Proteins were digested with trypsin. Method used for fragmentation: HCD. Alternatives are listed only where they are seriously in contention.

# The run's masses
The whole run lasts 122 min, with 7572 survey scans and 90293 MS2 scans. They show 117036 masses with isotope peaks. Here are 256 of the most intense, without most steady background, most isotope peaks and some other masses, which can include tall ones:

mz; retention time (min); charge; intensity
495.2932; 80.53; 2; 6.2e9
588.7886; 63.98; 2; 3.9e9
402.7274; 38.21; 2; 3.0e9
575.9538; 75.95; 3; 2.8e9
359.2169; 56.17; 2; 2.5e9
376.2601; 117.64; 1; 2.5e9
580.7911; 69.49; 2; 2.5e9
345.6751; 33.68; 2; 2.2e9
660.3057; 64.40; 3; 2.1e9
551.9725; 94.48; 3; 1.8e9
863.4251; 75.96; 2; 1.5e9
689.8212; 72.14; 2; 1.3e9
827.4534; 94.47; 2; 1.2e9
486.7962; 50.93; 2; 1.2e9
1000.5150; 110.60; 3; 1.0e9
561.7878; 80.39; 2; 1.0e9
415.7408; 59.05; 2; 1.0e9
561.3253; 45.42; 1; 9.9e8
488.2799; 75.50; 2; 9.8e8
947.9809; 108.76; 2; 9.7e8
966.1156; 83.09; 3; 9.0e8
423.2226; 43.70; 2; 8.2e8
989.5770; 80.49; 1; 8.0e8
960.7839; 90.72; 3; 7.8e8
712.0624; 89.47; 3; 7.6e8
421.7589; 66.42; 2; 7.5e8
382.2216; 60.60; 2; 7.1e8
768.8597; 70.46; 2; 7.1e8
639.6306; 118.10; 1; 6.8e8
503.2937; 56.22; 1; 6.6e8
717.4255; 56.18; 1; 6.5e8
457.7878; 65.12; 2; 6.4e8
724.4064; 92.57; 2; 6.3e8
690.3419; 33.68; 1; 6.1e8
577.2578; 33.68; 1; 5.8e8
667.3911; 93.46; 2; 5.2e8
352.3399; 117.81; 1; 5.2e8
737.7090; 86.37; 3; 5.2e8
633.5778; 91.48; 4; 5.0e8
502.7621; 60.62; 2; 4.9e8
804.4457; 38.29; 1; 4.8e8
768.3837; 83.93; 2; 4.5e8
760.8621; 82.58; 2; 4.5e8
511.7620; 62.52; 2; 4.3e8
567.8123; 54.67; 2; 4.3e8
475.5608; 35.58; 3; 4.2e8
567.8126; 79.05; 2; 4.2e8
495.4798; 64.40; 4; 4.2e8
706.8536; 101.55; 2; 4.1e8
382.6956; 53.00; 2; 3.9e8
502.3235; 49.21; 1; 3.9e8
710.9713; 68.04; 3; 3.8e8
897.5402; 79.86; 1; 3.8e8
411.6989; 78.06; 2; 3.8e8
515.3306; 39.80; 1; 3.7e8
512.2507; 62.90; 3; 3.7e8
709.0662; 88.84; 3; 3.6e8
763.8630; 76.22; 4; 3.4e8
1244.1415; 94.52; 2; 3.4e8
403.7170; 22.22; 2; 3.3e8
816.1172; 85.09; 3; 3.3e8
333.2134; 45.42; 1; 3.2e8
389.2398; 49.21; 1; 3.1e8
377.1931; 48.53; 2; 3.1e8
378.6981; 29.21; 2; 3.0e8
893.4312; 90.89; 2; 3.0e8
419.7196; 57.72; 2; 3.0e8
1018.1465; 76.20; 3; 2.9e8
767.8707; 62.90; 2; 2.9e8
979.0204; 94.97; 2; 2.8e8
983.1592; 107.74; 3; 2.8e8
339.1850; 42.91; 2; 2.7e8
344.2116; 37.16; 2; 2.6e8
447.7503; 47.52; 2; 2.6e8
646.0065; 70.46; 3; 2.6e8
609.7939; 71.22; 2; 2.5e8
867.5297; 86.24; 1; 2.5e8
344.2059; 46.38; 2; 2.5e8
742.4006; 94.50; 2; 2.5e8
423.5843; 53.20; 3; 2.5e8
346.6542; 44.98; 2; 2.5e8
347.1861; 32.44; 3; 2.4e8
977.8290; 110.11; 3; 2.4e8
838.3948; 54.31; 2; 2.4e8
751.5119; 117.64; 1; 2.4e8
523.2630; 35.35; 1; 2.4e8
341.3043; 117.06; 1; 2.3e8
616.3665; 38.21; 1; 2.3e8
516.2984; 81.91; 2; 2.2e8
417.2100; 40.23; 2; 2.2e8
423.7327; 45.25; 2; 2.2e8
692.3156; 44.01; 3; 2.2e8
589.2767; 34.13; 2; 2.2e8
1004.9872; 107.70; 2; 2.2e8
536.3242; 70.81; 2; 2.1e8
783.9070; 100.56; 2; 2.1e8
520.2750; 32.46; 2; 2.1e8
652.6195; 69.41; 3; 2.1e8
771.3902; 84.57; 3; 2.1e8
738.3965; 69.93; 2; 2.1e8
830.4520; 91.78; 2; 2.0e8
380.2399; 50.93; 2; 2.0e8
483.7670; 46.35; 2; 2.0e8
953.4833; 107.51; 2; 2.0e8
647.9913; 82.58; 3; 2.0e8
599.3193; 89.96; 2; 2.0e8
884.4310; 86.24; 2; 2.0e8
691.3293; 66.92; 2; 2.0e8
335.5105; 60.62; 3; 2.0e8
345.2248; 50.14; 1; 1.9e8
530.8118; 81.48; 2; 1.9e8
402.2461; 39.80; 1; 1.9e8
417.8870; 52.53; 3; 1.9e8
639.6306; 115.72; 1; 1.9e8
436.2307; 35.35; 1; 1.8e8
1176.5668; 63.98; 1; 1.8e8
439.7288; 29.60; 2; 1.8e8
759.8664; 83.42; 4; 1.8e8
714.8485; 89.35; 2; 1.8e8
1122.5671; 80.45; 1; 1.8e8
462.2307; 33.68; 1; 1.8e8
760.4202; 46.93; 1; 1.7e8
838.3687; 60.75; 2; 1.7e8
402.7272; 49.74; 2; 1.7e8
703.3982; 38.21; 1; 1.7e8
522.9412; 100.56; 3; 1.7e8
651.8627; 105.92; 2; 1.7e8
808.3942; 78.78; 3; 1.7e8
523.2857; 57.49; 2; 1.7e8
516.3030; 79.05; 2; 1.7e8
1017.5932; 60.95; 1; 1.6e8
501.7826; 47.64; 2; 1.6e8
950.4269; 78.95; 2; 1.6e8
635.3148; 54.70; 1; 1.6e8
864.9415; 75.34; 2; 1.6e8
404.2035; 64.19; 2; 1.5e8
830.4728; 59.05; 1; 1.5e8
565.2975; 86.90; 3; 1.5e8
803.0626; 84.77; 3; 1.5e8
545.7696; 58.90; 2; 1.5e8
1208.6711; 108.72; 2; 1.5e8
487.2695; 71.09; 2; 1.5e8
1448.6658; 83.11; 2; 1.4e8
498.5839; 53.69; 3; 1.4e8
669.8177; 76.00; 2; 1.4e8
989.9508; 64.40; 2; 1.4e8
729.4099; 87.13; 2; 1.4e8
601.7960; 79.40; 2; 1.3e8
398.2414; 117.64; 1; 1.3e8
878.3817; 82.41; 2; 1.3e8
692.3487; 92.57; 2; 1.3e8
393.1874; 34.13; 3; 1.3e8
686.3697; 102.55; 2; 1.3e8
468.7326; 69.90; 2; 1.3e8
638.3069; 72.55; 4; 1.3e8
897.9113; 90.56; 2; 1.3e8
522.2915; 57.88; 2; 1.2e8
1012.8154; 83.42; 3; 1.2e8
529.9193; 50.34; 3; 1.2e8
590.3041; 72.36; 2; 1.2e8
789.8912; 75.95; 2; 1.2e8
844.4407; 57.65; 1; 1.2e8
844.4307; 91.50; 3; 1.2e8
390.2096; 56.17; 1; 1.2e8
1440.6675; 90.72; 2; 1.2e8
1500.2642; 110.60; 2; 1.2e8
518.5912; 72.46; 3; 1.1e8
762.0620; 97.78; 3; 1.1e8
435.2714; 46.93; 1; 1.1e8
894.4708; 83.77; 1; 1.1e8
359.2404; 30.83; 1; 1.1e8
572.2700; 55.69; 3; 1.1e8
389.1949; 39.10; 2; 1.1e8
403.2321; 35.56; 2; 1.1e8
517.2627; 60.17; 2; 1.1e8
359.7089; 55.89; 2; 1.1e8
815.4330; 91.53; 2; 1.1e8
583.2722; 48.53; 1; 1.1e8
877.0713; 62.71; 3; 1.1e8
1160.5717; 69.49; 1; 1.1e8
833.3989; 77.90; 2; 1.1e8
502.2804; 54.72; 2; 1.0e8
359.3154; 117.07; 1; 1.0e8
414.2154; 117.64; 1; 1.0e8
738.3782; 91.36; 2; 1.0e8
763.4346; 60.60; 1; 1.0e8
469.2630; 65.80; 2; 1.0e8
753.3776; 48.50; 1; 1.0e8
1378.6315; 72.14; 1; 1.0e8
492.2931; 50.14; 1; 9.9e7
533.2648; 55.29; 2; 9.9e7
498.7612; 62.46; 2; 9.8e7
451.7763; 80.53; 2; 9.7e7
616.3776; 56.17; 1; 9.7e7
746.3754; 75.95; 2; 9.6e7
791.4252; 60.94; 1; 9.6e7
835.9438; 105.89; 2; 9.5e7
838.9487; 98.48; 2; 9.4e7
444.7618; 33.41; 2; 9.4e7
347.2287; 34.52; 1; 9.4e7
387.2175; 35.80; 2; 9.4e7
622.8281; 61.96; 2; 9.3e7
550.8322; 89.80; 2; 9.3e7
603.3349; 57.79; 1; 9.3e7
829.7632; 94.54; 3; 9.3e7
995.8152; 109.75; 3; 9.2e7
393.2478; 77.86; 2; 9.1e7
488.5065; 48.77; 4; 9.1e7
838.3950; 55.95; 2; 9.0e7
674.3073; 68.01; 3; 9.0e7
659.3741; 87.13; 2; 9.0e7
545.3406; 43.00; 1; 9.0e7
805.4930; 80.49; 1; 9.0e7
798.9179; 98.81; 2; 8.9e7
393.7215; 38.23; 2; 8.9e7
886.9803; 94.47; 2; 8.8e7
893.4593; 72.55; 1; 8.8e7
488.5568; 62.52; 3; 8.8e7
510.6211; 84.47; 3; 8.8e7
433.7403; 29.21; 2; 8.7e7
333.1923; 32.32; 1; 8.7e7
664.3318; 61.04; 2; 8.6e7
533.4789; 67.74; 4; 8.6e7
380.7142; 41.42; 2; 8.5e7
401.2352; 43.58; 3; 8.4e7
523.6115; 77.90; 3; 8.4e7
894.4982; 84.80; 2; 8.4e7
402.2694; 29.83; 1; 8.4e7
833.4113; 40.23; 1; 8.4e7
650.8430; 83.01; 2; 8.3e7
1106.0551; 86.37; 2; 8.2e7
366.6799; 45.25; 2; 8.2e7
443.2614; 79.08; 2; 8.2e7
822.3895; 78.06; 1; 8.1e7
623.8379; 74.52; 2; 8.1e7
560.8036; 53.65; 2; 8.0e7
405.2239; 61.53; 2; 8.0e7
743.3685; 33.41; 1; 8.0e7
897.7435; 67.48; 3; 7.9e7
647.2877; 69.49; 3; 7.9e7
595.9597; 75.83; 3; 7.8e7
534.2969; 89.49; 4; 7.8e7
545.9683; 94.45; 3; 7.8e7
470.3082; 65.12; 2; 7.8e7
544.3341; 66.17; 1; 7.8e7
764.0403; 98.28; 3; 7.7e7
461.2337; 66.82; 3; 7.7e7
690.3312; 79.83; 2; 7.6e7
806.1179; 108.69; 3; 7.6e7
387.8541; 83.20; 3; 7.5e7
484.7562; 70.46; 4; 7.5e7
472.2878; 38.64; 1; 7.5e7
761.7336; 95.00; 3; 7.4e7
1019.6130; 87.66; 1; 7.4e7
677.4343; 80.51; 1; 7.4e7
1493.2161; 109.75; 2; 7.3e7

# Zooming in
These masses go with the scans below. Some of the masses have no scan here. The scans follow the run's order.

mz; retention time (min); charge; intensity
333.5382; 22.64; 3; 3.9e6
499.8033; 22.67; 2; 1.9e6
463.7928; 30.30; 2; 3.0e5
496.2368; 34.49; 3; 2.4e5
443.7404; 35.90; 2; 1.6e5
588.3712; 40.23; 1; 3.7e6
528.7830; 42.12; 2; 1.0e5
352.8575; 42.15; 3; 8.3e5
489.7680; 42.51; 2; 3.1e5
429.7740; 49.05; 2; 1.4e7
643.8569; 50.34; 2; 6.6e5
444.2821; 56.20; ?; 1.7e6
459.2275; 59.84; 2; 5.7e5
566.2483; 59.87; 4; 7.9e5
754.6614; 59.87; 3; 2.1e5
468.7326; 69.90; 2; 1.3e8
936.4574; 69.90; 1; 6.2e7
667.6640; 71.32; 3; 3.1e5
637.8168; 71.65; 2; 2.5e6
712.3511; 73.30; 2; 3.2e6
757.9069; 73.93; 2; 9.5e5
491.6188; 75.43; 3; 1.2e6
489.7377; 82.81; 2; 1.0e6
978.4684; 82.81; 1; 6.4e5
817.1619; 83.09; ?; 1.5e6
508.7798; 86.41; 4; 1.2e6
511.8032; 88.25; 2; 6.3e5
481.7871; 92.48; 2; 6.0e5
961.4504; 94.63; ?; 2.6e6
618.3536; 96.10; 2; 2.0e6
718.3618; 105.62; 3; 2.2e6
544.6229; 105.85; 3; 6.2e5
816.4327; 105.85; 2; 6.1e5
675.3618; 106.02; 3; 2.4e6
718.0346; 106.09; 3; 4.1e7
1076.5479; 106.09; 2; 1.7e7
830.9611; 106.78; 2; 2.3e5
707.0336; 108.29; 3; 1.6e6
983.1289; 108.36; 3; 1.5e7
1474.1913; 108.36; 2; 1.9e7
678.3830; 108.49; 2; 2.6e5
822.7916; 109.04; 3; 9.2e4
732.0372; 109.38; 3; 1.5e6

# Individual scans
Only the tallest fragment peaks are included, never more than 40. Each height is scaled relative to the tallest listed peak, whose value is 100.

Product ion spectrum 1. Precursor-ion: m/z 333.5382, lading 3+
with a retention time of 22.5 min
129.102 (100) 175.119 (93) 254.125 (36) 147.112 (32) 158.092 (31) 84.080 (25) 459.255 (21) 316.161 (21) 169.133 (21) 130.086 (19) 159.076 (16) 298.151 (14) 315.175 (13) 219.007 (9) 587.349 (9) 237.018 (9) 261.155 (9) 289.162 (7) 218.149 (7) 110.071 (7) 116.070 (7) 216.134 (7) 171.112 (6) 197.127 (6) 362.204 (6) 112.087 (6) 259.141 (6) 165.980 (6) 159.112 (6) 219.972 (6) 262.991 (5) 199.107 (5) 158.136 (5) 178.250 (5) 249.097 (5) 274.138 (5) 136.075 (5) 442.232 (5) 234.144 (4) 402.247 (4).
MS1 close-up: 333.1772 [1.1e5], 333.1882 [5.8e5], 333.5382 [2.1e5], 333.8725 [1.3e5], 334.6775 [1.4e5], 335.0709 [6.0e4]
Match: SKPVKPTNK
Confidence in the match: confident, 99%
Assignments:
  147.112 y1+
  261.155 y2+
  362.204 y3+
  459.255 y4+
  587.349 y5+
  216.134 b2+
  129.102 y1-H2O+
  130.086 y1-NH3+
  442.232 y4-NH3+
  199.107 b2-NH3+
  84.080 imm(K-NH3)

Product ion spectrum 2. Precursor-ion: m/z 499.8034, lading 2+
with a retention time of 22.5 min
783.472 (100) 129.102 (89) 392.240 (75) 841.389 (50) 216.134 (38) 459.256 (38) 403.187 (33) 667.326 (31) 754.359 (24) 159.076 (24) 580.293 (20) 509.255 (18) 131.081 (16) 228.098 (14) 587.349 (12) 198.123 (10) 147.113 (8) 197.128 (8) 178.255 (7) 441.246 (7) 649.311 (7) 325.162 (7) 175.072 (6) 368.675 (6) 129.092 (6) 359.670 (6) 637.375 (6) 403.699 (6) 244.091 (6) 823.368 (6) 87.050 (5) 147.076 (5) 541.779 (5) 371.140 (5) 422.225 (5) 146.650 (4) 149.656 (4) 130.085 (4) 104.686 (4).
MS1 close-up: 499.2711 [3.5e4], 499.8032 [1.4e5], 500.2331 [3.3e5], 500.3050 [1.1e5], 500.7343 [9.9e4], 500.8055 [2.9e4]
The same neutral mass as scan 1, at another charge and at about the same time. Recurring here: that scan's b2+, y1+, y4+ and y5+.
Match: SKPVKPTNK
Confidence in the match: confident, 98%
Assignments:
  147.113 y1+
  459.256 y4+
  587.349 y5+
  783.472 y7+
  392.240 y7++
  216.134 b2+
  129.102 y1-H2O+
  130.085 y1-NH3+
  441.246 y4-H2O+
  198.123 b2-H2O+
  197.128 int. PV
Probable second peptide in the scan: ASSSSASSSTK (2+), giving b2+ 159.076, y4+ 422.225, y5+ 509.255, y6+ 580.293, y7+ 667.326, y8+ 754.359, y9+ 841.389

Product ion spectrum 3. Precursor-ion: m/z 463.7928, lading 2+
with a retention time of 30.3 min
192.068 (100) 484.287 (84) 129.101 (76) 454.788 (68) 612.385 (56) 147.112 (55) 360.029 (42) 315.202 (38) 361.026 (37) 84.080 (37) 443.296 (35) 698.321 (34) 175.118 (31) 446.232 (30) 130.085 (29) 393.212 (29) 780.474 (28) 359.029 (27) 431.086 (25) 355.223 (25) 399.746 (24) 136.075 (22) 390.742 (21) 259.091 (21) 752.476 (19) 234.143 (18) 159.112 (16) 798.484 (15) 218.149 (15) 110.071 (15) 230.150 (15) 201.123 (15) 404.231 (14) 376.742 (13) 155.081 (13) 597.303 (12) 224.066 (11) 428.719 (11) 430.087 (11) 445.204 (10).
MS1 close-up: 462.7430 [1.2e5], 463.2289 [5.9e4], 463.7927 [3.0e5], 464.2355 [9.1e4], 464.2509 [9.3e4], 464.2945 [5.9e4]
Match: RLVDKPAK
Confidence in the match: fairly confident, 90%
Assignments:
  147.112 y1+
  218.149 y2+
  315.202 y3+
  443.296 y4+
  484.287 b4+
  612.385 b5+
  355.223 b6++
  780.474 b7+
  390.742 b7++
  129.101 y1-H2O+
  130.085 y1-NH3+
  201.123 y2-NH3+
  752.476 y7-H2O+
  376.742 y7-H2O++
  454.788 precursor-H2O++
  84.080 imm(K-NH3)

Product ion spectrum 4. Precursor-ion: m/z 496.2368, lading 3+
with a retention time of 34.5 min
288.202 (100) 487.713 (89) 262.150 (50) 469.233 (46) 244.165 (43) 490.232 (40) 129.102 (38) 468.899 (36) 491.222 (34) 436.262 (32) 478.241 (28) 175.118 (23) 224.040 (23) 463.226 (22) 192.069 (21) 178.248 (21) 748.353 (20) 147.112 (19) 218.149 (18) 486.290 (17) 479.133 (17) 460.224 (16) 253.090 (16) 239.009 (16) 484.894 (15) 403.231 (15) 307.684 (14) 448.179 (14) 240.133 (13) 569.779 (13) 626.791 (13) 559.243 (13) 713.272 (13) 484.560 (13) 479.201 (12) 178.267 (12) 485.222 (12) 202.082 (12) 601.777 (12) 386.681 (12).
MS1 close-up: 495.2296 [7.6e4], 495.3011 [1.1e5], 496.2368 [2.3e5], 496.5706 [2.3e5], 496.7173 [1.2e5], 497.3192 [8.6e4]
Match: no confident match

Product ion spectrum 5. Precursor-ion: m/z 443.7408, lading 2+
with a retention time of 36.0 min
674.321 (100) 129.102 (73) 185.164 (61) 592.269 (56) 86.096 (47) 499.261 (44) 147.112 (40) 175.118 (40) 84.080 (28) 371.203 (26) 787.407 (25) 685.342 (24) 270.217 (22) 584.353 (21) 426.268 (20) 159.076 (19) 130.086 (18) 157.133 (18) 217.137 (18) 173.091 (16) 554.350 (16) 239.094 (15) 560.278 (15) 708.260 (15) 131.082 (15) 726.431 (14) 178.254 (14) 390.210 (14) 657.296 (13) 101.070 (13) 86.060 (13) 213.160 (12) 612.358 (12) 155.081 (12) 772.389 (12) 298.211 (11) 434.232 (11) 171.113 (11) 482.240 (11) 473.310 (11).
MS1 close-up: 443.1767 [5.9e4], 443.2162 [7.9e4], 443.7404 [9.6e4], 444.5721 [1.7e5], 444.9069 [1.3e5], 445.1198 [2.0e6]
Match: VINQQER
Confidence in the match: fairly confident, 95%
Assignments:
  175.118 y1+
  560.278 y4+
  674.321 y5+
  787.407 y6+
  213.160 b2+
  657.296 y5-NH3+
  185.164 a2+
  86.096 imm(L/I)
  101.070 imm(Q)

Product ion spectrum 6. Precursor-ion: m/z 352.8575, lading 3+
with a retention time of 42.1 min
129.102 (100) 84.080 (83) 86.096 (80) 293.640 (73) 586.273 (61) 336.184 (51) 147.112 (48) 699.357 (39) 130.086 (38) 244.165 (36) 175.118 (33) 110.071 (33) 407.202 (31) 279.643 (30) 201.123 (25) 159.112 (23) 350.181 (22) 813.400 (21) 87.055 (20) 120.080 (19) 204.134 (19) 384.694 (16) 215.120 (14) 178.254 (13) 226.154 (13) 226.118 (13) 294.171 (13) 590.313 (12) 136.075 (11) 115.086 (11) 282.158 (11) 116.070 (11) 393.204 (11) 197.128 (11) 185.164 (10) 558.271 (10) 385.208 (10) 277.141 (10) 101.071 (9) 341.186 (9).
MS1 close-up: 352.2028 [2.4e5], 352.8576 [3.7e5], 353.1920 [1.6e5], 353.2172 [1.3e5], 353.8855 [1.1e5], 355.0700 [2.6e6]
Match: HRYEINPK
Confidence in the match: confident, 99%
Assignments:
  147.112 y1+
  244.165 y2+
  586.273 b4+
  293.640 b4++
  699.357 b5+
  350.181 b5++
  813.400 b6+
  407.202 b6++
  129.102 y1-H2O+
  130.086 y1-NH3+
  226.154 y2-H2O+
  277.141 b2-NH3+
  84.080 imm(K-NH3)
  86.096 imm(L/I)
  87.055 imm(N)
  110.071 imm(H)
  136.075 imm(Y)

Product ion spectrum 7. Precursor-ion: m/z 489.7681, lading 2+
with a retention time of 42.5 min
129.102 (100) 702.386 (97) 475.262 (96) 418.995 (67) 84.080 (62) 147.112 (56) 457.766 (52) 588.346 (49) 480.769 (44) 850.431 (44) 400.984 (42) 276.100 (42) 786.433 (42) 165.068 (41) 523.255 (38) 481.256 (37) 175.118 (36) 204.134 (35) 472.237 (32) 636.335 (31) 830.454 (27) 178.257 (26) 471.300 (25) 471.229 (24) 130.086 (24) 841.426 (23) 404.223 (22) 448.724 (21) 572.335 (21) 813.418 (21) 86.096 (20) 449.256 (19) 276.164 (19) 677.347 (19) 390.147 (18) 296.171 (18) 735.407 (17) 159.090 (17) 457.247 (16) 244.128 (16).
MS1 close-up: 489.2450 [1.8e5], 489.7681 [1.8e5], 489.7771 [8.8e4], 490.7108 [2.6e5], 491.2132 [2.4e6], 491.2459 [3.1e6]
Match: KDVLGM[Oxidation]TAK
Confidence in the match: confident, 99%
Assignments:
  147.112 y1+
  523.255 y5+
  636.335 y6+
  735.407 y7+
  850.431 y8+
  244.128 b2+
  129.102 y1-H2O+
  130.086 y1-NH3+
  572.335 y6-CH4SO+
  786.433 y8-CH4SO+
  457.766 precursor-CH4SO++
  481.256 precursor-NH3++
  84.080 imm(K-NH3)
  86.096 imm(L/I)
Probable second peptide in the scan: M[Oxidation]QNIAQTR (2+), giving y1+ 175.118, b2+ 276.100, y2+ 276.164, y3+ 404.223, y4+ 475.262, y5+ 588.346, y6+ 702.386

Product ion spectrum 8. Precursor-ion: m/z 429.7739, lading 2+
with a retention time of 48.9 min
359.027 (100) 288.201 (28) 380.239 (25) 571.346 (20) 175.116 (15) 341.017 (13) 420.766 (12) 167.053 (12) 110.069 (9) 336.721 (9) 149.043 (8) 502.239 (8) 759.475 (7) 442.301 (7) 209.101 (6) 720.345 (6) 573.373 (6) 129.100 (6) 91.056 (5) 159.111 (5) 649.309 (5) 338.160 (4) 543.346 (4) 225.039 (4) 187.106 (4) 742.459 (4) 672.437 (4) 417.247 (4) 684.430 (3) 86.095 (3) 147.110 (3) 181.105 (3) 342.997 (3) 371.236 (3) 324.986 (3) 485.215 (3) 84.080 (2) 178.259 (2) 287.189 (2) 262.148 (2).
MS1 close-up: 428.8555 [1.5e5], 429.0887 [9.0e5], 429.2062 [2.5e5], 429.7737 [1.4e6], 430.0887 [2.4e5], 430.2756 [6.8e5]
Match: VSVLTALR
Confidence in the match: fairly confident, 90%
Assignments:
  175.116 y1+
  288.201 y2+
  573.373 y5+
  287.189 y5++
  672.437 y6+
  336.721 y6++
  759.475 y7+
  380.239 y7++
  187.106 b2+
  571.346 b6+
  684.430 b7+
  742.459 y7-NH3+
  371.236 y7-H2O++
  159.111 a2+
  543.346 a6+
  420.766 precursor-H2O++
  86.095 imm(L/I)

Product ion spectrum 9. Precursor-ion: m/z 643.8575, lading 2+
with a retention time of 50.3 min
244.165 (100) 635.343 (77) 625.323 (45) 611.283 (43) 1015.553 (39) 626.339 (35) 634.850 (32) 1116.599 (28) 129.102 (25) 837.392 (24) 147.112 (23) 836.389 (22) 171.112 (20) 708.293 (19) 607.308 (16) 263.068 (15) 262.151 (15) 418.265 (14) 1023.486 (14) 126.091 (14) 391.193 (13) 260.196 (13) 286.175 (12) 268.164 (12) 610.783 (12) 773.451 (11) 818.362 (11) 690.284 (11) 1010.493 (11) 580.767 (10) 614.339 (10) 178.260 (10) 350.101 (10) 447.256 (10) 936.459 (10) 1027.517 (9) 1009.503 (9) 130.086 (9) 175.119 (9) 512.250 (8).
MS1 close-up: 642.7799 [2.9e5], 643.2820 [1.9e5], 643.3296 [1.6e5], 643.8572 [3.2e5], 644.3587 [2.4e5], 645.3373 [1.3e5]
Match: [Acetyl]-KTNQQNLGTIK
Confidence in the match: fairly confident, 90%
Assignments:
  147.112 y1+
  260.196 y2+
  418.265 y4+
  773.451 y7+
  1015.553 y9+
  1116.599 y10+
  171.112 b1+
  1027.517 b9+
  129.102 y1-H2O+
  130.086 y1-NH3+
  1009.503 b9-H2O+
  1010.493 b9-NH3+
  244.165 a2+
  634.850 precursor-H2O++
  635.343 precursor-NH3++

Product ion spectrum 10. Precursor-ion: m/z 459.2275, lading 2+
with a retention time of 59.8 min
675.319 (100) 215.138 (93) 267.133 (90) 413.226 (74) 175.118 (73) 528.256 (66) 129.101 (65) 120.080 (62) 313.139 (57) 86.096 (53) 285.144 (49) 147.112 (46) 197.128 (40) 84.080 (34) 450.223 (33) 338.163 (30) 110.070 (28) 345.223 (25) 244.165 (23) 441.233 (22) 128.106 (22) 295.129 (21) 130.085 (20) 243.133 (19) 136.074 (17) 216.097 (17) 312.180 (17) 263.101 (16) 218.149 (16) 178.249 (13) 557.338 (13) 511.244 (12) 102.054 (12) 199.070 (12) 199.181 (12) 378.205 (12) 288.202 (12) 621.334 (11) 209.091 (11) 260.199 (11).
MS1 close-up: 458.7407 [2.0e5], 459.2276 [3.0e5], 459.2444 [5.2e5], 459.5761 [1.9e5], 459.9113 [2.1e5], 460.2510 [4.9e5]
Match: ELFDTHR
Confidence in the match: confident, 98%
Assignments:
  175.118 y1+
  312.180 y2+
  413.226 y3+
  528.256 y4+
  675.319 y5+
  338.163 y5++
  243.133 b2+
  102.054 a1+
  215.138 a2+
  450.223 precursor-H2O++
  263.101 int. FD
  86.096 imm(L/I)
  110.070 imm(H)
  120.080 imm(F)

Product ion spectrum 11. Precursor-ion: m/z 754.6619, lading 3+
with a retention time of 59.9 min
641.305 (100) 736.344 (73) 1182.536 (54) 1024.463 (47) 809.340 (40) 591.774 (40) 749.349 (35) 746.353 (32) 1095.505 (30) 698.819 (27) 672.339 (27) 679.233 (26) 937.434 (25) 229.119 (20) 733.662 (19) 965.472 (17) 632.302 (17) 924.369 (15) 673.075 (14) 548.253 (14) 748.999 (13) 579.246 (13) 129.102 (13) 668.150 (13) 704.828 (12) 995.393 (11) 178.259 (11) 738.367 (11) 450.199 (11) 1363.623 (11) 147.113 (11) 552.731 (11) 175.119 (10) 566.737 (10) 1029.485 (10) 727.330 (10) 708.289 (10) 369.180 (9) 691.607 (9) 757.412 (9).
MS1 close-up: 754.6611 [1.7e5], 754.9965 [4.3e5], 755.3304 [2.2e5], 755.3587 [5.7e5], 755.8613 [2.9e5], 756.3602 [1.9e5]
Match: GGGHHSFEDAHTPM[Oxidation]LQM[Oxidation]YSK
Confidence in the match: fairly confident, 90%
Assignments:
  147.113 y1+
  1029.485 y8+
  727.330 y12++
  809.340 b8+
  924.369 b9+
  566.737 b11++
  129.102 y1-H2O+
  748.999 precursor-NH3+++

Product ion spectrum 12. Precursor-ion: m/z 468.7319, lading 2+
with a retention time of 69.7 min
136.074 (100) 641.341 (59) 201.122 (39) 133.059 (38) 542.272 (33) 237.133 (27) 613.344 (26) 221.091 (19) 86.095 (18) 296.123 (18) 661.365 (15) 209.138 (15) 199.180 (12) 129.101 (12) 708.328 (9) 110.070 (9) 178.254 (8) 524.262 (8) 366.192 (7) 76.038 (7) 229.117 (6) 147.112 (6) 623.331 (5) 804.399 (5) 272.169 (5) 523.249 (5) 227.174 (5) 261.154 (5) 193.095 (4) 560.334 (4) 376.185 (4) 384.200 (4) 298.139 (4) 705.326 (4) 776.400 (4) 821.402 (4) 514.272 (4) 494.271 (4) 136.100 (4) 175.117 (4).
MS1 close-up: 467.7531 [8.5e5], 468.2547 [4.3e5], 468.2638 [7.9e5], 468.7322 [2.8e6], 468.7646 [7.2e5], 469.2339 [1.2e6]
Match: HVFTGVYGG
Confidence in the match: confident, 99%
Assignments:
  76.038 y1+
  133.059 y2+
  296.123 y3+
  237.133 b2+
  384.200 b3+
  542.272 b5+
  641.341 b6+
  804.399 b7+
  366.192 b3-H2O+
  524.262 b5-H2O+
  623.331 b6-H2O+
  209.138 a2+
  514.272 a5+
  613.344 a6+
  776.400 a7+
  193.095 int. YG-CO
  221.091 int. YG
  110.070 imm(H)
  136.074 imm(Y)

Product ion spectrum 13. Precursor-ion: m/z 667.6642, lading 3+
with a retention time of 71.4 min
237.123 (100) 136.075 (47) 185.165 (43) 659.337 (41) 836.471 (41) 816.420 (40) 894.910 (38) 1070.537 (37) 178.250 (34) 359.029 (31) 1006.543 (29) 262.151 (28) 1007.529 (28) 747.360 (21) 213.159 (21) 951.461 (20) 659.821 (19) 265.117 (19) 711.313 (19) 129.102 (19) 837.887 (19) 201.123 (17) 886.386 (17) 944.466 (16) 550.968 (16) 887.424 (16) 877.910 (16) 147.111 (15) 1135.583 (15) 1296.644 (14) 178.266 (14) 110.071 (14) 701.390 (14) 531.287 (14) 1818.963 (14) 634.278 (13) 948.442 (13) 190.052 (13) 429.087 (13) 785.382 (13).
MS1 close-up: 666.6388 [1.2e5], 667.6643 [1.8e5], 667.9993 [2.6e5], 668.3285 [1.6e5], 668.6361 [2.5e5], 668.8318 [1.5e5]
Match: VLNSNSNHQFLLQEDSR
Confidence in the match: confident, 99%
Assignments:
  262.151 y2+
  634.278 y5+
  747.360 y6+
  1007.529 y8+
  1135.583 y9+
  837.887 y14++
  894.910 y15++
  951.461 y16++
  213.159 b2+
  785.382 y13-H2O++
  185.165 a2+
  110.071 imm(H)

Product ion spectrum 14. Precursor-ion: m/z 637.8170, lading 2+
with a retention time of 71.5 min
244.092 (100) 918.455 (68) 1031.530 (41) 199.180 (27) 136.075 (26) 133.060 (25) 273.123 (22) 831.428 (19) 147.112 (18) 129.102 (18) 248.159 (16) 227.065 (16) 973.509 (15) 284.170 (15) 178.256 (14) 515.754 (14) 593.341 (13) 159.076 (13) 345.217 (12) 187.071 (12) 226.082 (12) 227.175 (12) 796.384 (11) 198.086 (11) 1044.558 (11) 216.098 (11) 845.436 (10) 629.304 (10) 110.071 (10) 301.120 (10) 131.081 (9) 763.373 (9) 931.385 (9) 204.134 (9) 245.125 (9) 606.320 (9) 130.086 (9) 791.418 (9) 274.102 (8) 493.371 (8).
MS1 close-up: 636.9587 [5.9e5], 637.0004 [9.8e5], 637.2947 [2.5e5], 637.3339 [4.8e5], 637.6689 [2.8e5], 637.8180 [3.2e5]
Match: DQISSGYYITK
Confidence in the match: confident, 99%
Assignments:
  147.112 y1+
  248.159 y2+
  831.428 y7+
  918.455 y8+
  1031.530 y9+
  244.092 b2+
  129.102 y1-H2O+
  130.086 y1-NH3+
  226.082 b2-H2O+
  227.065 b2-NH3+
  216.098 a2+
  629.304 precursor-NH3++
  136.075 imm(Y)

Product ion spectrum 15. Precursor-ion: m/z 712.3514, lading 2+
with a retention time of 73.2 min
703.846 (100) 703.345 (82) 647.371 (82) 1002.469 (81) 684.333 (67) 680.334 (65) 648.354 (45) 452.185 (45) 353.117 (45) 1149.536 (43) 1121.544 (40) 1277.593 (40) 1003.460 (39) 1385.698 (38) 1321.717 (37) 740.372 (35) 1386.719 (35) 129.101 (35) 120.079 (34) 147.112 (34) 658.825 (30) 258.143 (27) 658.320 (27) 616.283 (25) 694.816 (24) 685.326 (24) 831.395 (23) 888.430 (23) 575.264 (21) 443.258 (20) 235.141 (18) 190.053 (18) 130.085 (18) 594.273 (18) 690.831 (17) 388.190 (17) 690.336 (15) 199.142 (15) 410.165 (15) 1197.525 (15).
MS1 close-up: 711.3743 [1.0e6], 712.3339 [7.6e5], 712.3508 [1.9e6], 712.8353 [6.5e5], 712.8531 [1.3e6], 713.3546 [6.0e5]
Match: [Acetyl]-IREQDFGNFQK
Confidence in the match: doubtful, 25%
Lower-ranked matches: other [leaning, 75%]
Assignments:
  147.112 y1+
  740.372 y6+
  684.333 b5+
  831.395 b6+
  888.430 b7+
  1002.469 b8+
  1149.536 b9+
  575.264 b9++
  1277.593 b10+
  130.085 y1-NH3+
  258.143 y2-NH3+
  1121.544 a9+
  703.345 precursor-H2O++
  703.846 precursor-NH3++
  120.079 imm(F)

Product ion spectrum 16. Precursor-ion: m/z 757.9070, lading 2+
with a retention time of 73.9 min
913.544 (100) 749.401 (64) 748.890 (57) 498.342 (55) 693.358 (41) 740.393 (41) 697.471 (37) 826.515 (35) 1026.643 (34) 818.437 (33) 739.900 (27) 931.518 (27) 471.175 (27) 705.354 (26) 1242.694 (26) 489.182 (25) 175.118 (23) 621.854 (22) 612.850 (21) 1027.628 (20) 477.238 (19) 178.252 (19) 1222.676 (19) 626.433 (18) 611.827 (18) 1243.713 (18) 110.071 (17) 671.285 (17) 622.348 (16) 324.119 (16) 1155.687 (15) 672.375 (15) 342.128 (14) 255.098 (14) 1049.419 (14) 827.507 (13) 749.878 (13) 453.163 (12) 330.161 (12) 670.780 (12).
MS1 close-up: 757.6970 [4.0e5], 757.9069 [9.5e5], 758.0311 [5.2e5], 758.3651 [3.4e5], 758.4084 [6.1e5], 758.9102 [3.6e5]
Match: [Acetyl]-ETSELSEAKPLIR
Confidence in the match: fairly confident, 85%
Lower-ranked matches: other [doubtful, 15%]
Assignments:
  175.118 y1+
  498.342 y4+
  626.433 y5+
  697.471 y6+
  826.515 y7+
  913.544 y8+
  1242.694 y11+
  621.854 y11++
  672.375 y12++
  489.182 b4+
  612.850 y11-H2O++
  255.098 b2-H2O+
  342.128 b3-H2O+
  471.175 b4-H2O+
  671.285 b6-H2O+
  748.890 precursor-H2O++
  749.401 precursor-NH3++

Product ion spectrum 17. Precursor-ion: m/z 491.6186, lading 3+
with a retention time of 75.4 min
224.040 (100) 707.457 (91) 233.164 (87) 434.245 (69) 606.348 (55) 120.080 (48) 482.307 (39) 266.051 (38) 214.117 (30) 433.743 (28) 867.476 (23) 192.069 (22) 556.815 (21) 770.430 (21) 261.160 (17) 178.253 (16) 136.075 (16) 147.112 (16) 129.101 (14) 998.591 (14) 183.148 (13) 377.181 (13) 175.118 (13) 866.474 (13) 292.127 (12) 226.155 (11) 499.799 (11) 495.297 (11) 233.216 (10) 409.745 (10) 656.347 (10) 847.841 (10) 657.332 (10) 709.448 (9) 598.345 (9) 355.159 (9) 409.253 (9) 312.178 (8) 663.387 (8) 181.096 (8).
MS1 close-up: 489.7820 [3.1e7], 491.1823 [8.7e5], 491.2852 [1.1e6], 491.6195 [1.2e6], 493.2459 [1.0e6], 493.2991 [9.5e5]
Match: FIVNYQPKPPIR via the M+1 peak
Confidence in the match: confident, 99%
Assignments:
  175.118 y1+
  482.307 y4+
  707.457 y6+
  998.591 y8+
  499.799 y8++
  556.815 y9++
  606.348 y10++
  261.160 b2+
  409.745 y7-NH3++
  233.164 a2+
  226.155 int. PK
  292.127 int. YQ
  377.181 int. VNY
  120.080 imm(F)
  136.075 imm(Y)

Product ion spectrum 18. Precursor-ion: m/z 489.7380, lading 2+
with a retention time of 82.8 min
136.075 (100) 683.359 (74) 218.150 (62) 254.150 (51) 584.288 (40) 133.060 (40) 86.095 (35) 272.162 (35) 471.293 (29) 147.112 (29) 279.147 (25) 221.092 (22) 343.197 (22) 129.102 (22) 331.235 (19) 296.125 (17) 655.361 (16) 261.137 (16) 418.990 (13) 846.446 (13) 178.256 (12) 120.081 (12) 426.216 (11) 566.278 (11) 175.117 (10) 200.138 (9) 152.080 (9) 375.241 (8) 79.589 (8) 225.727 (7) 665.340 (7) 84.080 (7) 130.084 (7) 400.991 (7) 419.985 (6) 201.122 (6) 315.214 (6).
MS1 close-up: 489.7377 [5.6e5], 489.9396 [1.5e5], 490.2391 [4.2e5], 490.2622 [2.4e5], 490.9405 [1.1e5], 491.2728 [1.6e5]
Compared with scan 12, the neutral mass is about 42.01 Da heavier. Recurring here: scan 12's y2+ and y3+. Moved by the same mass: that scan's b2+ to 279.147, b3+ to 426.216, b5+ to 584.288, b6+ to 683.359.
Match: [Acetyl]-HVFTGVYGG
Confidence in the match: fairly confident, 85%
Lower-ranked matches: other [doubtful, 15%]
Assignments:
  133.060 y2+
  296.125 y3+
  279.147 b2+
  426.216 b3+
  584.288 b5+
  683.359 b6+
  261.137 b2-H2O+
  566.278 b5-H2O+
  665.340 b6-H2O+
  152.080 a1+
  655.361 a6+
  221.092 int. YG
  120.081 imm(F)
  136.075 imm(Y)

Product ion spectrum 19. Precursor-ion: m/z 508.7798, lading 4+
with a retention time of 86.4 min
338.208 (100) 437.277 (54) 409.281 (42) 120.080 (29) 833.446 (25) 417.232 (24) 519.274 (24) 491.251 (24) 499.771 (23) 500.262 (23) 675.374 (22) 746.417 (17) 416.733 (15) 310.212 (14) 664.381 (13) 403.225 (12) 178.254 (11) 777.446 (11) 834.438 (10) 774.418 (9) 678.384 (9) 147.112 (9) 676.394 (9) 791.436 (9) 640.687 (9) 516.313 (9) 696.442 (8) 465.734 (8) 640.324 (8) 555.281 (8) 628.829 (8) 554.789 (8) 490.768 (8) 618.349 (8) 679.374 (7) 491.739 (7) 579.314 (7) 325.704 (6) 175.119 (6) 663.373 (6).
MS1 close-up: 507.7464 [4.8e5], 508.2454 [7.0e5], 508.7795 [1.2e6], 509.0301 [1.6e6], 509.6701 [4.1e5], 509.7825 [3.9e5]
Match: IGAIHSVVFAGFSAGSLKDR
Confidence in the match: confident, 99%
Assignments:
  175.119 y1+
  618.349 y5+
  675.374 y6+
  746.417 y7+
  833.446 y8+
  417.232 y8++
  490.768 y9++
  519.274 y10++
  554.789 y11++
  579.314 b6+
  678.384 b7+
  679.374 b14++
  120.080 imm(F)

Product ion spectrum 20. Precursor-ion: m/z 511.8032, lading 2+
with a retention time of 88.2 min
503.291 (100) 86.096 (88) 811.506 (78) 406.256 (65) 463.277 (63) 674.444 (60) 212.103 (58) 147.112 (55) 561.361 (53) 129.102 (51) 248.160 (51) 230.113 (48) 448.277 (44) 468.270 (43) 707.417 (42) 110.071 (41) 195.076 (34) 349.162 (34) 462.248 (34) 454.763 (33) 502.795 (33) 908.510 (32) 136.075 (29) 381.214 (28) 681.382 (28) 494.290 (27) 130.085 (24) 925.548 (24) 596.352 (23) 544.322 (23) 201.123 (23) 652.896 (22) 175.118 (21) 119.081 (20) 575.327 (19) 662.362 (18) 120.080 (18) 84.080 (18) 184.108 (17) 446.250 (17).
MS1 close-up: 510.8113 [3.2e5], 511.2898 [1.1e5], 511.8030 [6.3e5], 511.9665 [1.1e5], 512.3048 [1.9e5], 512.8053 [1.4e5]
Match: TAFRVSLTK
Confidence in the match: fairly confident, 95%
Assignments:
  147.112 y1+
  248.160 y2+
  448.277 y4+
  575.327 b5+
  662.362 b6+
  129.102 y1-H2O+
  130.085 y1-NH3+
  502.795 precursor-H2O++
  503.291 precursor-NH3++
  84.080 imm(K-NH3)
  86.096 imm(L/I)
  120.080 imm(F)

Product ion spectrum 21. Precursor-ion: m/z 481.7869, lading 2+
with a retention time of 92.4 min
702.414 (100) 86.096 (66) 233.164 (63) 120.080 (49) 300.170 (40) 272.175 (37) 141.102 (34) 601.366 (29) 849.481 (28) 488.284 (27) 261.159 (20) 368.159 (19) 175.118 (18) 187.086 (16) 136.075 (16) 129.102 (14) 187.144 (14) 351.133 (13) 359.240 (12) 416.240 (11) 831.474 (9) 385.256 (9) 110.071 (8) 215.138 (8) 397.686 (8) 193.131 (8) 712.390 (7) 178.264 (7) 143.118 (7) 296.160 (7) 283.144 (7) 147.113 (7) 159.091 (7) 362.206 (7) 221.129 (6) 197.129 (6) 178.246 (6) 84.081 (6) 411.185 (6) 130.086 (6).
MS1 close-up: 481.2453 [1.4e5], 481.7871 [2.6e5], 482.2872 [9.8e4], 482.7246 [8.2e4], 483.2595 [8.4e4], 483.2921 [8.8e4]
Match: LFTIGGVQK
Confidence in the match: fairly confident, 90%
Assignments:
  147.113 y1+
  488.284 y5+
  601.366 y6+
  702.414 y7+
  849.481 y8+
  261.159 b2+
  362.206 b3+
  129.102 y1-H2O+
  130.086 y1-NH3+
  831.474 y8-H2O+
  416.240 y8-H2O++
  233.164 a2+
  187.144 int. TI-CO
  197.129 int. TI-H2O
  215.138 int. TI
  84.081 imm(K-NH3)
  86.096 imm(L/I)
  120.080 imm(F)

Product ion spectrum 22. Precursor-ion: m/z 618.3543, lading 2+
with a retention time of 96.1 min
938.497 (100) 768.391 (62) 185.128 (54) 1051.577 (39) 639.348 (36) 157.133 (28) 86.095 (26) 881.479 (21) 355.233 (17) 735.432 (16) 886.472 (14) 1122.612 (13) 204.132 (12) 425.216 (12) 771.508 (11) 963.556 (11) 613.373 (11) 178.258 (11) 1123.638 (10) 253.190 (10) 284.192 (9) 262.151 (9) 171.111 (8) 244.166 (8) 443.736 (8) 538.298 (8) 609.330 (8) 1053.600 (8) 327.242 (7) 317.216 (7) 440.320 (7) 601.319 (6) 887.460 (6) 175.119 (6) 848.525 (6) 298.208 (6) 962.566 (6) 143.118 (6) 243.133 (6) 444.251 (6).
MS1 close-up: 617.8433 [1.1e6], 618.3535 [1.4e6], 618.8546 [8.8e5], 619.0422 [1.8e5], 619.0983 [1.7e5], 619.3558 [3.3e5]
Match: LALGLETLYSR
Confidence in the match: confident, 99%
Assignments:
  175.119 y1+
  262.151 y2+
  425.216 y3+
  538.298 y4+
  639.348 y5+
  768.391 y6+
  881.479 y7+
  938.497 y8+
  1051.577 y9+
  1122.612 y10+
  185.128 b2+
  298.208 b3+
  355.233 b4+
  157.133 a2+
  143.118 int. LG-CO
  171.111 int. LG
  243.133 int. LE
  86.095 imm(L/I)

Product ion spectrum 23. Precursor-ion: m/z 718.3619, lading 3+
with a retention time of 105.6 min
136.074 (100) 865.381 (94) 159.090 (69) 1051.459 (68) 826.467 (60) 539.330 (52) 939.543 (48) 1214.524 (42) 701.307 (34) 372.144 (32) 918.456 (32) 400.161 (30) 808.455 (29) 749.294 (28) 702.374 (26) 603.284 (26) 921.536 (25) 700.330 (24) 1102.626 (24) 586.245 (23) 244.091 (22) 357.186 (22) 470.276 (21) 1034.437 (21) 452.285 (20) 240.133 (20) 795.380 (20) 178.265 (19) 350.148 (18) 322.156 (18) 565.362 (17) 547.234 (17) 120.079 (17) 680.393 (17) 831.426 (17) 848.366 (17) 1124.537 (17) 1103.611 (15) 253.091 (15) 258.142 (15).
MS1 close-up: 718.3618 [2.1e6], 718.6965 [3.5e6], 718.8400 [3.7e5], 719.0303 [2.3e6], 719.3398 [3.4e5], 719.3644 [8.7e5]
Match: EKVLLDQIYWFN[Deamidated]HFSNV
Confidence in the match: leaning, 80%
Lower-ranked matches: EKVLLDQIYWFNHFSN[Deamidated]V [doubtful, 10%]; other [doubtful, 10%]
The site of the modification is ambiguous.
Assignments (first sequence):
  603.284 y5+
  865.381 y7+
  1051.459 y8+
  1214.524 y9+
  258.142 b2+
  826.467 b7+
  939.543 b8+
  470.276 b8++
  1102.626 b9+
  848.366 y7-NH3+
  1034.437 y8-NH3+
  240.133 b2-H2O+
  452.285 b4-H2O+
  565.362 b5-H2O+
  680.393 b6-H2O+
  808.455 b7-H2O+
  921.536 b8-H2O+
  244.091 int. DQ
  253.091 int. N[Deamidated]H
  322.156 int. YW-CO
  350.148 int. YW
  400.161 int. FN[Deamidated]H
  120.079 imm(F)
  136.074 imm(Y)
  159.090 imm(W)

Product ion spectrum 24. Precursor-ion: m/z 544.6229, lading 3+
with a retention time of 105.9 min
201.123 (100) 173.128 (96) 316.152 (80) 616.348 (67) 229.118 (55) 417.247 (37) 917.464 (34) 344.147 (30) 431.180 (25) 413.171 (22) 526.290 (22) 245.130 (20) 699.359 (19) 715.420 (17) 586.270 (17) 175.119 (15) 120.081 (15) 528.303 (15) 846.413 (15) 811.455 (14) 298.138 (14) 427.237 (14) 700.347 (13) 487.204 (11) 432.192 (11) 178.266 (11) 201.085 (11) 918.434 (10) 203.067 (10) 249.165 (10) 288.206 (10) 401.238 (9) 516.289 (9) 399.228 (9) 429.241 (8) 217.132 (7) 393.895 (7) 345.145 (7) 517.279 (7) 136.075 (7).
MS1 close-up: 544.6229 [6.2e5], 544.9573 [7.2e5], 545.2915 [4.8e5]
Match: SDFHVLFAVAQELR
Confidence in the match: confident, 99%
Assignments:
  175.119 y1+
  288.206 y2+
  417.247 y3+
  616.348 y5+
  715.420 y6+
  203.067 b2+
  487.204 b4+
  586.270 b5+
  699.359 b6+
  846.413 b7+
  917.464 b8+
  399.228 y3-H2O+
  120.081 imm(F)

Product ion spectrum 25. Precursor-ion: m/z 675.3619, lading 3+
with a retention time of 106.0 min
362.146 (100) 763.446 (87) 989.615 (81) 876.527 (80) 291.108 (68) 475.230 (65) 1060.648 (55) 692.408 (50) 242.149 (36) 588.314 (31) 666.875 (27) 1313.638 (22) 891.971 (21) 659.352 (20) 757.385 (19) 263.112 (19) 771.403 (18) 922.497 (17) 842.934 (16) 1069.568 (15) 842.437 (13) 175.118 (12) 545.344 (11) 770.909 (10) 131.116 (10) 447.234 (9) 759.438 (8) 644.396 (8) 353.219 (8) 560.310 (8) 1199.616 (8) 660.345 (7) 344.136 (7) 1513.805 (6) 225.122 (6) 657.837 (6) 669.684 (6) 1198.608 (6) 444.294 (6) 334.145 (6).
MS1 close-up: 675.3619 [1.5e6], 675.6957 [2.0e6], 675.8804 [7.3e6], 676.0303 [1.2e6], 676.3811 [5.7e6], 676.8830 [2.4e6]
Match: LQVGITVDEFYDDILKR
Confidence in the match: confident, 99%
Assignments:
  175.118 y1+
  759.438 y6+
  922.497 y7+
  1069.568 y8+
  1198.608 y9+
  1313.638 y10+
  757.385 y12++
  842.437 y14++
  891.971 y15++
  242.149 b2+
  225.122 b2-NH3+
  669.684 precursor-NH3+++
  842.934 y14++ iso1
  1199.616 y9+ iso1

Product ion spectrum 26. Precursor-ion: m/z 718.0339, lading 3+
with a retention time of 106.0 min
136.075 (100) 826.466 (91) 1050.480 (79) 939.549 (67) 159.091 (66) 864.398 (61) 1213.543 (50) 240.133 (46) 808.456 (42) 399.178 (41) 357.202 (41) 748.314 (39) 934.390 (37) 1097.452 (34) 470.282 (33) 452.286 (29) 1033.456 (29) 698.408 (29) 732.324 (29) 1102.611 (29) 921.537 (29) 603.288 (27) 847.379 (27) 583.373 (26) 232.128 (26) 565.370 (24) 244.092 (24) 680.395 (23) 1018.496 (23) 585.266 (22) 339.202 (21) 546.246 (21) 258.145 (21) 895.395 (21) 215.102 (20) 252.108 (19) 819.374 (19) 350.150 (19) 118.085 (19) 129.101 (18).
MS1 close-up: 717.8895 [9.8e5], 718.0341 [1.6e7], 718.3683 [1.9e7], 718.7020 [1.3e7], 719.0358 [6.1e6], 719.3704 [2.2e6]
Match: EKVLLDQIYWFNHFSNV
Confidence in the match: confident, 99%
Assignments:
  118.085 y1+
  232.128 y2+
  603.288 y5+
  864.398 y7+
  1050.480 y8+
  1213.543 y9+
  258.145 b2+
  583.373 b5+
  698.408 b6+
  826.466 b7+
  939.549 b8+
  470.282 b8++
  1102.611 b9+
  215.102 y2-NH3+
  847.379 y7-NH3+
  1033.456 y8-NH3+
  240.133 b2-H2O+
  339.202 b3-H2O+
  452.286 b4-H2O+
  565.370 b5-H2O+
  680.395 b6-H2O+
  808.456 b7-H2O+
  921.537 b8-H2O+
  244.092 int. DQ
  252.108 int. NH
  350.150 int. YW
  399.178 int. FNH
  546.246 int. FNHF
  136.075 imm(Y)
  159.091 imm(W)

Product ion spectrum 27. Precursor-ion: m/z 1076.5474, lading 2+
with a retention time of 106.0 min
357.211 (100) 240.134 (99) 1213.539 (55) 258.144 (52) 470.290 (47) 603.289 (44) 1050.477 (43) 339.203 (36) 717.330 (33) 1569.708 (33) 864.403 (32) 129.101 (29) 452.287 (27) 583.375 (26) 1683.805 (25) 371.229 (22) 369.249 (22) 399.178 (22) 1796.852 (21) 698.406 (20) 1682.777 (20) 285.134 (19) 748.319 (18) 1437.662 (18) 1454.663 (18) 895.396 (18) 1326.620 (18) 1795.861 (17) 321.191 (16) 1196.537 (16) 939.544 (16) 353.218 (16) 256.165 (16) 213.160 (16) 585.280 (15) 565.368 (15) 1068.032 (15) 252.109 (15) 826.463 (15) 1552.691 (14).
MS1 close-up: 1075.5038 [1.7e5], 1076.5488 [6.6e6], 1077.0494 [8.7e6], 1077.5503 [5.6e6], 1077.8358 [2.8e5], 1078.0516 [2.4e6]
Same neutral mass as scan 26, at another charge and at about the same time. The peaks in common include scan 26's b5+, b6+, b7+, b8+, y5+, y7+, y8+ and y9+.
Match: EKVLLDQIYWFNHFSNV
Confidence in the match: confident, 99%
Assignments:
  603.289 y5+
  717.330 y6+
  864.403 y7+
  1050.477 y8+
  1213.539 y9+
  1326.620 y10+
  1454.663 y11+
  1569.708 y12+
  1682.777 y13+
  1795.861 y14+
  258.144 b2+
  357.211 b3+
  470.290 b4+
  583.375 b5+
  698.406 b6+
  826.463 b7+
  939.544 b8+
  585.280 y5-H2O+
  1437.662 y11-NH3+
  1552.691 y12-NH3+
  240.134 b2-H2O+
  339.203 b3-H2O+
  452.287 b4-H2O+
  565.368 b5-H2O+
  1068.032 precursor-NH3++
  213.160 int. VL
  252.109 int. NH
  285.134 int. HF
  399.178 int. FNH
  1796.852 y14+ iso1

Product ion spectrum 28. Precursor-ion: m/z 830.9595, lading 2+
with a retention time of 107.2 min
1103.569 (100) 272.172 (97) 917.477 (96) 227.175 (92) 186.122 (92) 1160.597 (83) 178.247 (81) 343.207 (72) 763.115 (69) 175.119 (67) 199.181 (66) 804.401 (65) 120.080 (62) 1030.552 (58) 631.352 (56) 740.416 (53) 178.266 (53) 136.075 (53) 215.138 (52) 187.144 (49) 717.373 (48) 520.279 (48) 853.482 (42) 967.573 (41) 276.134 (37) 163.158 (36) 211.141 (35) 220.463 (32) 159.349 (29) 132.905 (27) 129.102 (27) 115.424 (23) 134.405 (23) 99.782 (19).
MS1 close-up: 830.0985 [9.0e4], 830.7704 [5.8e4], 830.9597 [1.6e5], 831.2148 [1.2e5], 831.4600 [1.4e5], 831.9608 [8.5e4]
Match: LLFQELLSM[Oxidation]NIAPR
Confidence in the match: confident, 99%
Assignments:
  175.119 y1+
  272.172 y2+
  343.207 y3+
  717.373 y6+
  804.401 y7+
  917.477 y8+
  1030.552 y9+
  227.175 b2+
  631.352 b5+
  853.482 y8-CH4SO+
  199.181 a2+
  276.134 int. FQ
  120.080 imm(F)

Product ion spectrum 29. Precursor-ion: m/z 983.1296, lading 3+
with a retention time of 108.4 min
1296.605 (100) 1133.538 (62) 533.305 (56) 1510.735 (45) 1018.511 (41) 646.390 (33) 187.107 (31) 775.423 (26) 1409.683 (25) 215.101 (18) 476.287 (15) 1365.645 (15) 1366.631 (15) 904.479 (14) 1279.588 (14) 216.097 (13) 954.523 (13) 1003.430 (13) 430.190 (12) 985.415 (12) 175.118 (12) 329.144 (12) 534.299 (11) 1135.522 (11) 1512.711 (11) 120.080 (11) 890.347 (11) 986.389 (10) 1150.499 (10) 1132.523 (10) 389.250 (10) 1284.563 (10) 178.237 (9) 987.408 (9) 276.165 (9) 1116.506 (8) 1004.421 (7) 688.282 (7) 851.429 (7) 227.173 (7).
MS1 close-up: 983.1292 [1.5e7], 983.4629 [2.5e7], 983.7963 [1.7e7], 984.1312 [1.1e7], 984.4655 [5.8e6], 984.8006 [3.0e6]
Match: DVNTEESDLFSTVTLYDNEEIGSLTR
Confidence in the match: confident, 99%
Assignments:
  175.118 y1+
  276.165 y2+
  389.250 y3+
  476.287 y4+
  533.305 y5+
  646.390 y6+
  775.423 y7+
  904.479 y8+
  1018.511 y9+
  1133.538 y10+
  1296.605 y11+
  1409.683 y12+
  1510.735 y13+
  215.101 b2+
  329.144 b3+
  430.190 b4+
  688.282 b6+
  890.347 b8+
  1003.430 b9+
  1150.499 b10+
  1116.506 y10-NH3+
  1279.588 y11-NH3+
  985.415 b9-H2O+
  986.389 b9-NH3+
  187.107 a2+
  216.097 int. NT
  120.080 imm(F)

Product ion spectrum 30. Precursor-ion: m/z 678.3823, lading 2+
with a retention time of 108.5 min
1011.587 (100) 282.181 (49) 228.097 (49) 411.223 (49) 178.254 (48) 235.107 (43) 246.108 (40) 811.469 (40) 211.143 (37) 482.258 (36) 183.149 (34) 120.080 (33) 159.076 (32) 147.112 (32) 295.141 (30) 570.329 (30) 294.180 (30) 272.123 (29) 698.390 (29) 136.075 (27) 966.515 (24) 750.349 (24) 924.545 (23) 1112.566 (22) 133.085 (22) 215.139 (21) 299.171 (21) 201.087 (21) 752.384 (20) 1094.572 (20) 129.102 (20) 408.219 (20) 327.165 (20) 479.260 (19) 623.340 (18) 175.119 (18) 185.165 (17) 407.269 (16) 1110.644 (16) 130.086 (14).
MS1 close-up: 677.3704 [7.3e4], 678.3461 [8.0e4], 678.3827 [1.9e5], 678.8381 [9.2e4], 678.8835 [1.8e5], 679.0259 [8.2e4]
Match: TGSVSLLQYLFK
Confidence in the match: confident, 99%
Assignments:
  147.112 y1+
  294.180 y2+
  407.269 y3+
  570.329 y4+
  698.390 y5+
  811.469 y6+
  924.545 y7+
  1011.587 y8+
  1110.644 y9+
  159.076 b2+
  246.108 b3+
  129.102 y1-H2O+
  130.086 y1-NH3+
  228.097 b3-H2O+
  327.165 b4-H2O+
  120.080 imm(F)
  136.075 imm(Y)

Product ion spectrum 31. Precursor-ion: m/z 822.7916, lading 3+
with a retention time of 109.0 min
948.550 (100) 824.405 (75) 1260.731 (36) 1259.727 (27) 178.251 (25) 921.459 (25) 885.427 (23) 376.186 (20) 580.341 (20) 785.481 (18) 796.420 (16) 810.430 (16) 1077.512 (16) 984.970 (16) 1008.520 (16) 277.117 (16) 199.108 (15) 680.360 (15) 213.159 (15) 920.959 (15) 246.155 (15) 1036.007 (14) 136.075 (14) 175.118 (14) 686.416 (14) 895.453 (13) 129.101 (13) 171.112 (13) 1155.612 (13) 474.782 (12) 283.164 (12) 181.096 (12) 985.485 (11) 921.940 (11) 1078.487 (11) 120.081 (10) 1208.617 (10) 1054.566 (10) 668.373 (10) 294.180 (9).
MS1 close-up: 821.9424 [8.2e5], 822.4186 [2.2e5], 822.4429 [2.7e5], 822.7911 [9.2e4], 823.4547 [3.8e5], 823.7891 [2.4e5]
Match: VLITDHIEKLENEFVVLLDAR
Confidence in the match: fairly confident, 90%
Assignments:
  175.118 y1+
  246.155 y2+
  181.096 y3++
  294.180 y5++
  686.416 y6+
  785.481 y7+
  213.159 b2+
  120.081 imm(F)

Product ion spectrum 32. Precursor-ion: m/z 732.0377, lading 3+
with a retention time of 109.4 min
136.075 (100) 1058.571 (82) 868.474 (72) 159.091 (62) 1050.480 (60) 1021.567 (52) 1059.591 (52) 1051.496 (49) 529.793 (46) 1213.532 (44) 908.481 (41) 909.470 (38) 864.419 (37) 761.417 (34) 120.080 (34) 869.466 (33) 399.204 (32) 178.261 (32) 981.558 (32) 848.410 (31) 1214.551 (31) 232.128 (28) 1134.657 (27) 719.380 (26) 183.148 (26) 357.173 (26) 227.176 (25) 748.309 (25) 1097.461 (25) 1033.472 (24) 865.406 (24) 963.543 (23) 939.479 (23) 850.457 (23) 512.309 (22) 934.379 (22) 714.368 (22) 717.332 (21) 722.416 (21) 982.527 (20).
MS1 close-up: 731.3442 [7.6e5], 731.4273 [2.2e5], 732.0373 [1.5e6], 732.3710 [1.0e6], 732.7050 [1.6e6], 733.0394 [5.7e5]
Match: no reliable match

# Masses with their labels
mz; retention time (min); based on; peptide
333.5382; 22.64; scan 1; SKPVKPTNK
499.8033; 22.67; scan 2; SKPVKPTNK
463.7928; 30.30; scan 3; RLVDKPAK
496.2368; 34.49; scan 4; unknown
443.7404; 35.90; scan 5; VINQQER
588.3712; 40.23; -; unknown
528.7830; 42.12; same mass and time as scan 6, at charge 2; HRYEINPK
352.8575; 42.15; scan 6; HRYEINPK
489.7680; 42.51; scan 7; KDVLGM[Oxidation]TAK
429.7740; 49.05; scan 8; VSVLTALR
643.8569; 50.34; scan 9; [Acetyl]-KTNQQNLGTIK
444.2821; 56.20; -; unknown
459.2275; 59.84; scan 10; ELFDTHR
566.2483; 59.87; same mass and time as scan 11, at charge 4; GGGHHSFEDAHTPM[Oxidation]LQM[Oxidation]YSK
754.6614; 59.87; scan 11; GGGHHSFEDAHTPM[Oxidation]LQM[Oxidation]YSK
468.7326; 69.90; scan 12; HVFTGVYGG
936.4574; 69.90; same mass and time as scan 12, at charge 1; HVFTGVYGG
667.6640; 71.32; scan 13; VLNSNSNHQFLLQEDSR
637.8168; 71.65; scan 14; DQISSGYYITK
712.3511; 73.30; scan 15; [Acetyl]-IREQDFGNFQK (only a guess)
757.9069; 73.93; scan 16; [Acetyl]-ETSELSEAKPLIR
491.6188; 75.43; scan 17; FIVNYQPKPPIR via the M+1 peak
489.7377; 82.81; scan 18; [Acetyl]-HVFTGVYGG
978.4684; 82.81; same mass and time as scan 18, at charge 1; [Acetyl]-HVFTGVYGG
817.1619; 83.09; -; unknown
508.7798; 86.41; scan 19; IGAIHSVVFAGFSAGSLKDR
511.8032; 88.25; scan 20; TAFRVSLTK
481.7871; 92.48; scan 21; LFTIGGVQK
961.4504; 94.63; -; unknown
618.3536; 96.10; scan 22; LALGLETLYSR
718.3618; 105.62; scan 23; EKVLLDQIYWFN[Deamidated]HFSNV (site uncertain)
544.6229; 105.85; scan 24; SDFHVLFAVAQELR
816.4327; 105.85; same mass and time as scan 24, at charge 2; SDFHVLFAVAQELR
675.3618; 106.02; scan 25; LQVGITVDEFYDDILKR
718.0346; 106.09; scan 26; EKVLLDQIYWFNHFSNV
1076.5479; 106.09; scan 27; EKVLLDQIYWFNHFSNV
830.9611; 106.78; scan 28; LLFQELLSM[Oxidation]NIAPR
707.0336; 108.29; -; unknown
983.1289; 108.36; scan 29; DVNTEESDLFSTVTLYDNEEIGSLTR
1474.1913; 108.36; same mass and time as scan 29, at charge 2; DVNTEESDLFSTVTLYDNEEIGSLTR
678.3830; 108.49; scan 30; TGSVSLLQYLFK
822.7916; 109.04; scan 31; VLITDHIEKLENEFVVLLDAR
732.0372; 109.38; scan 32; unknown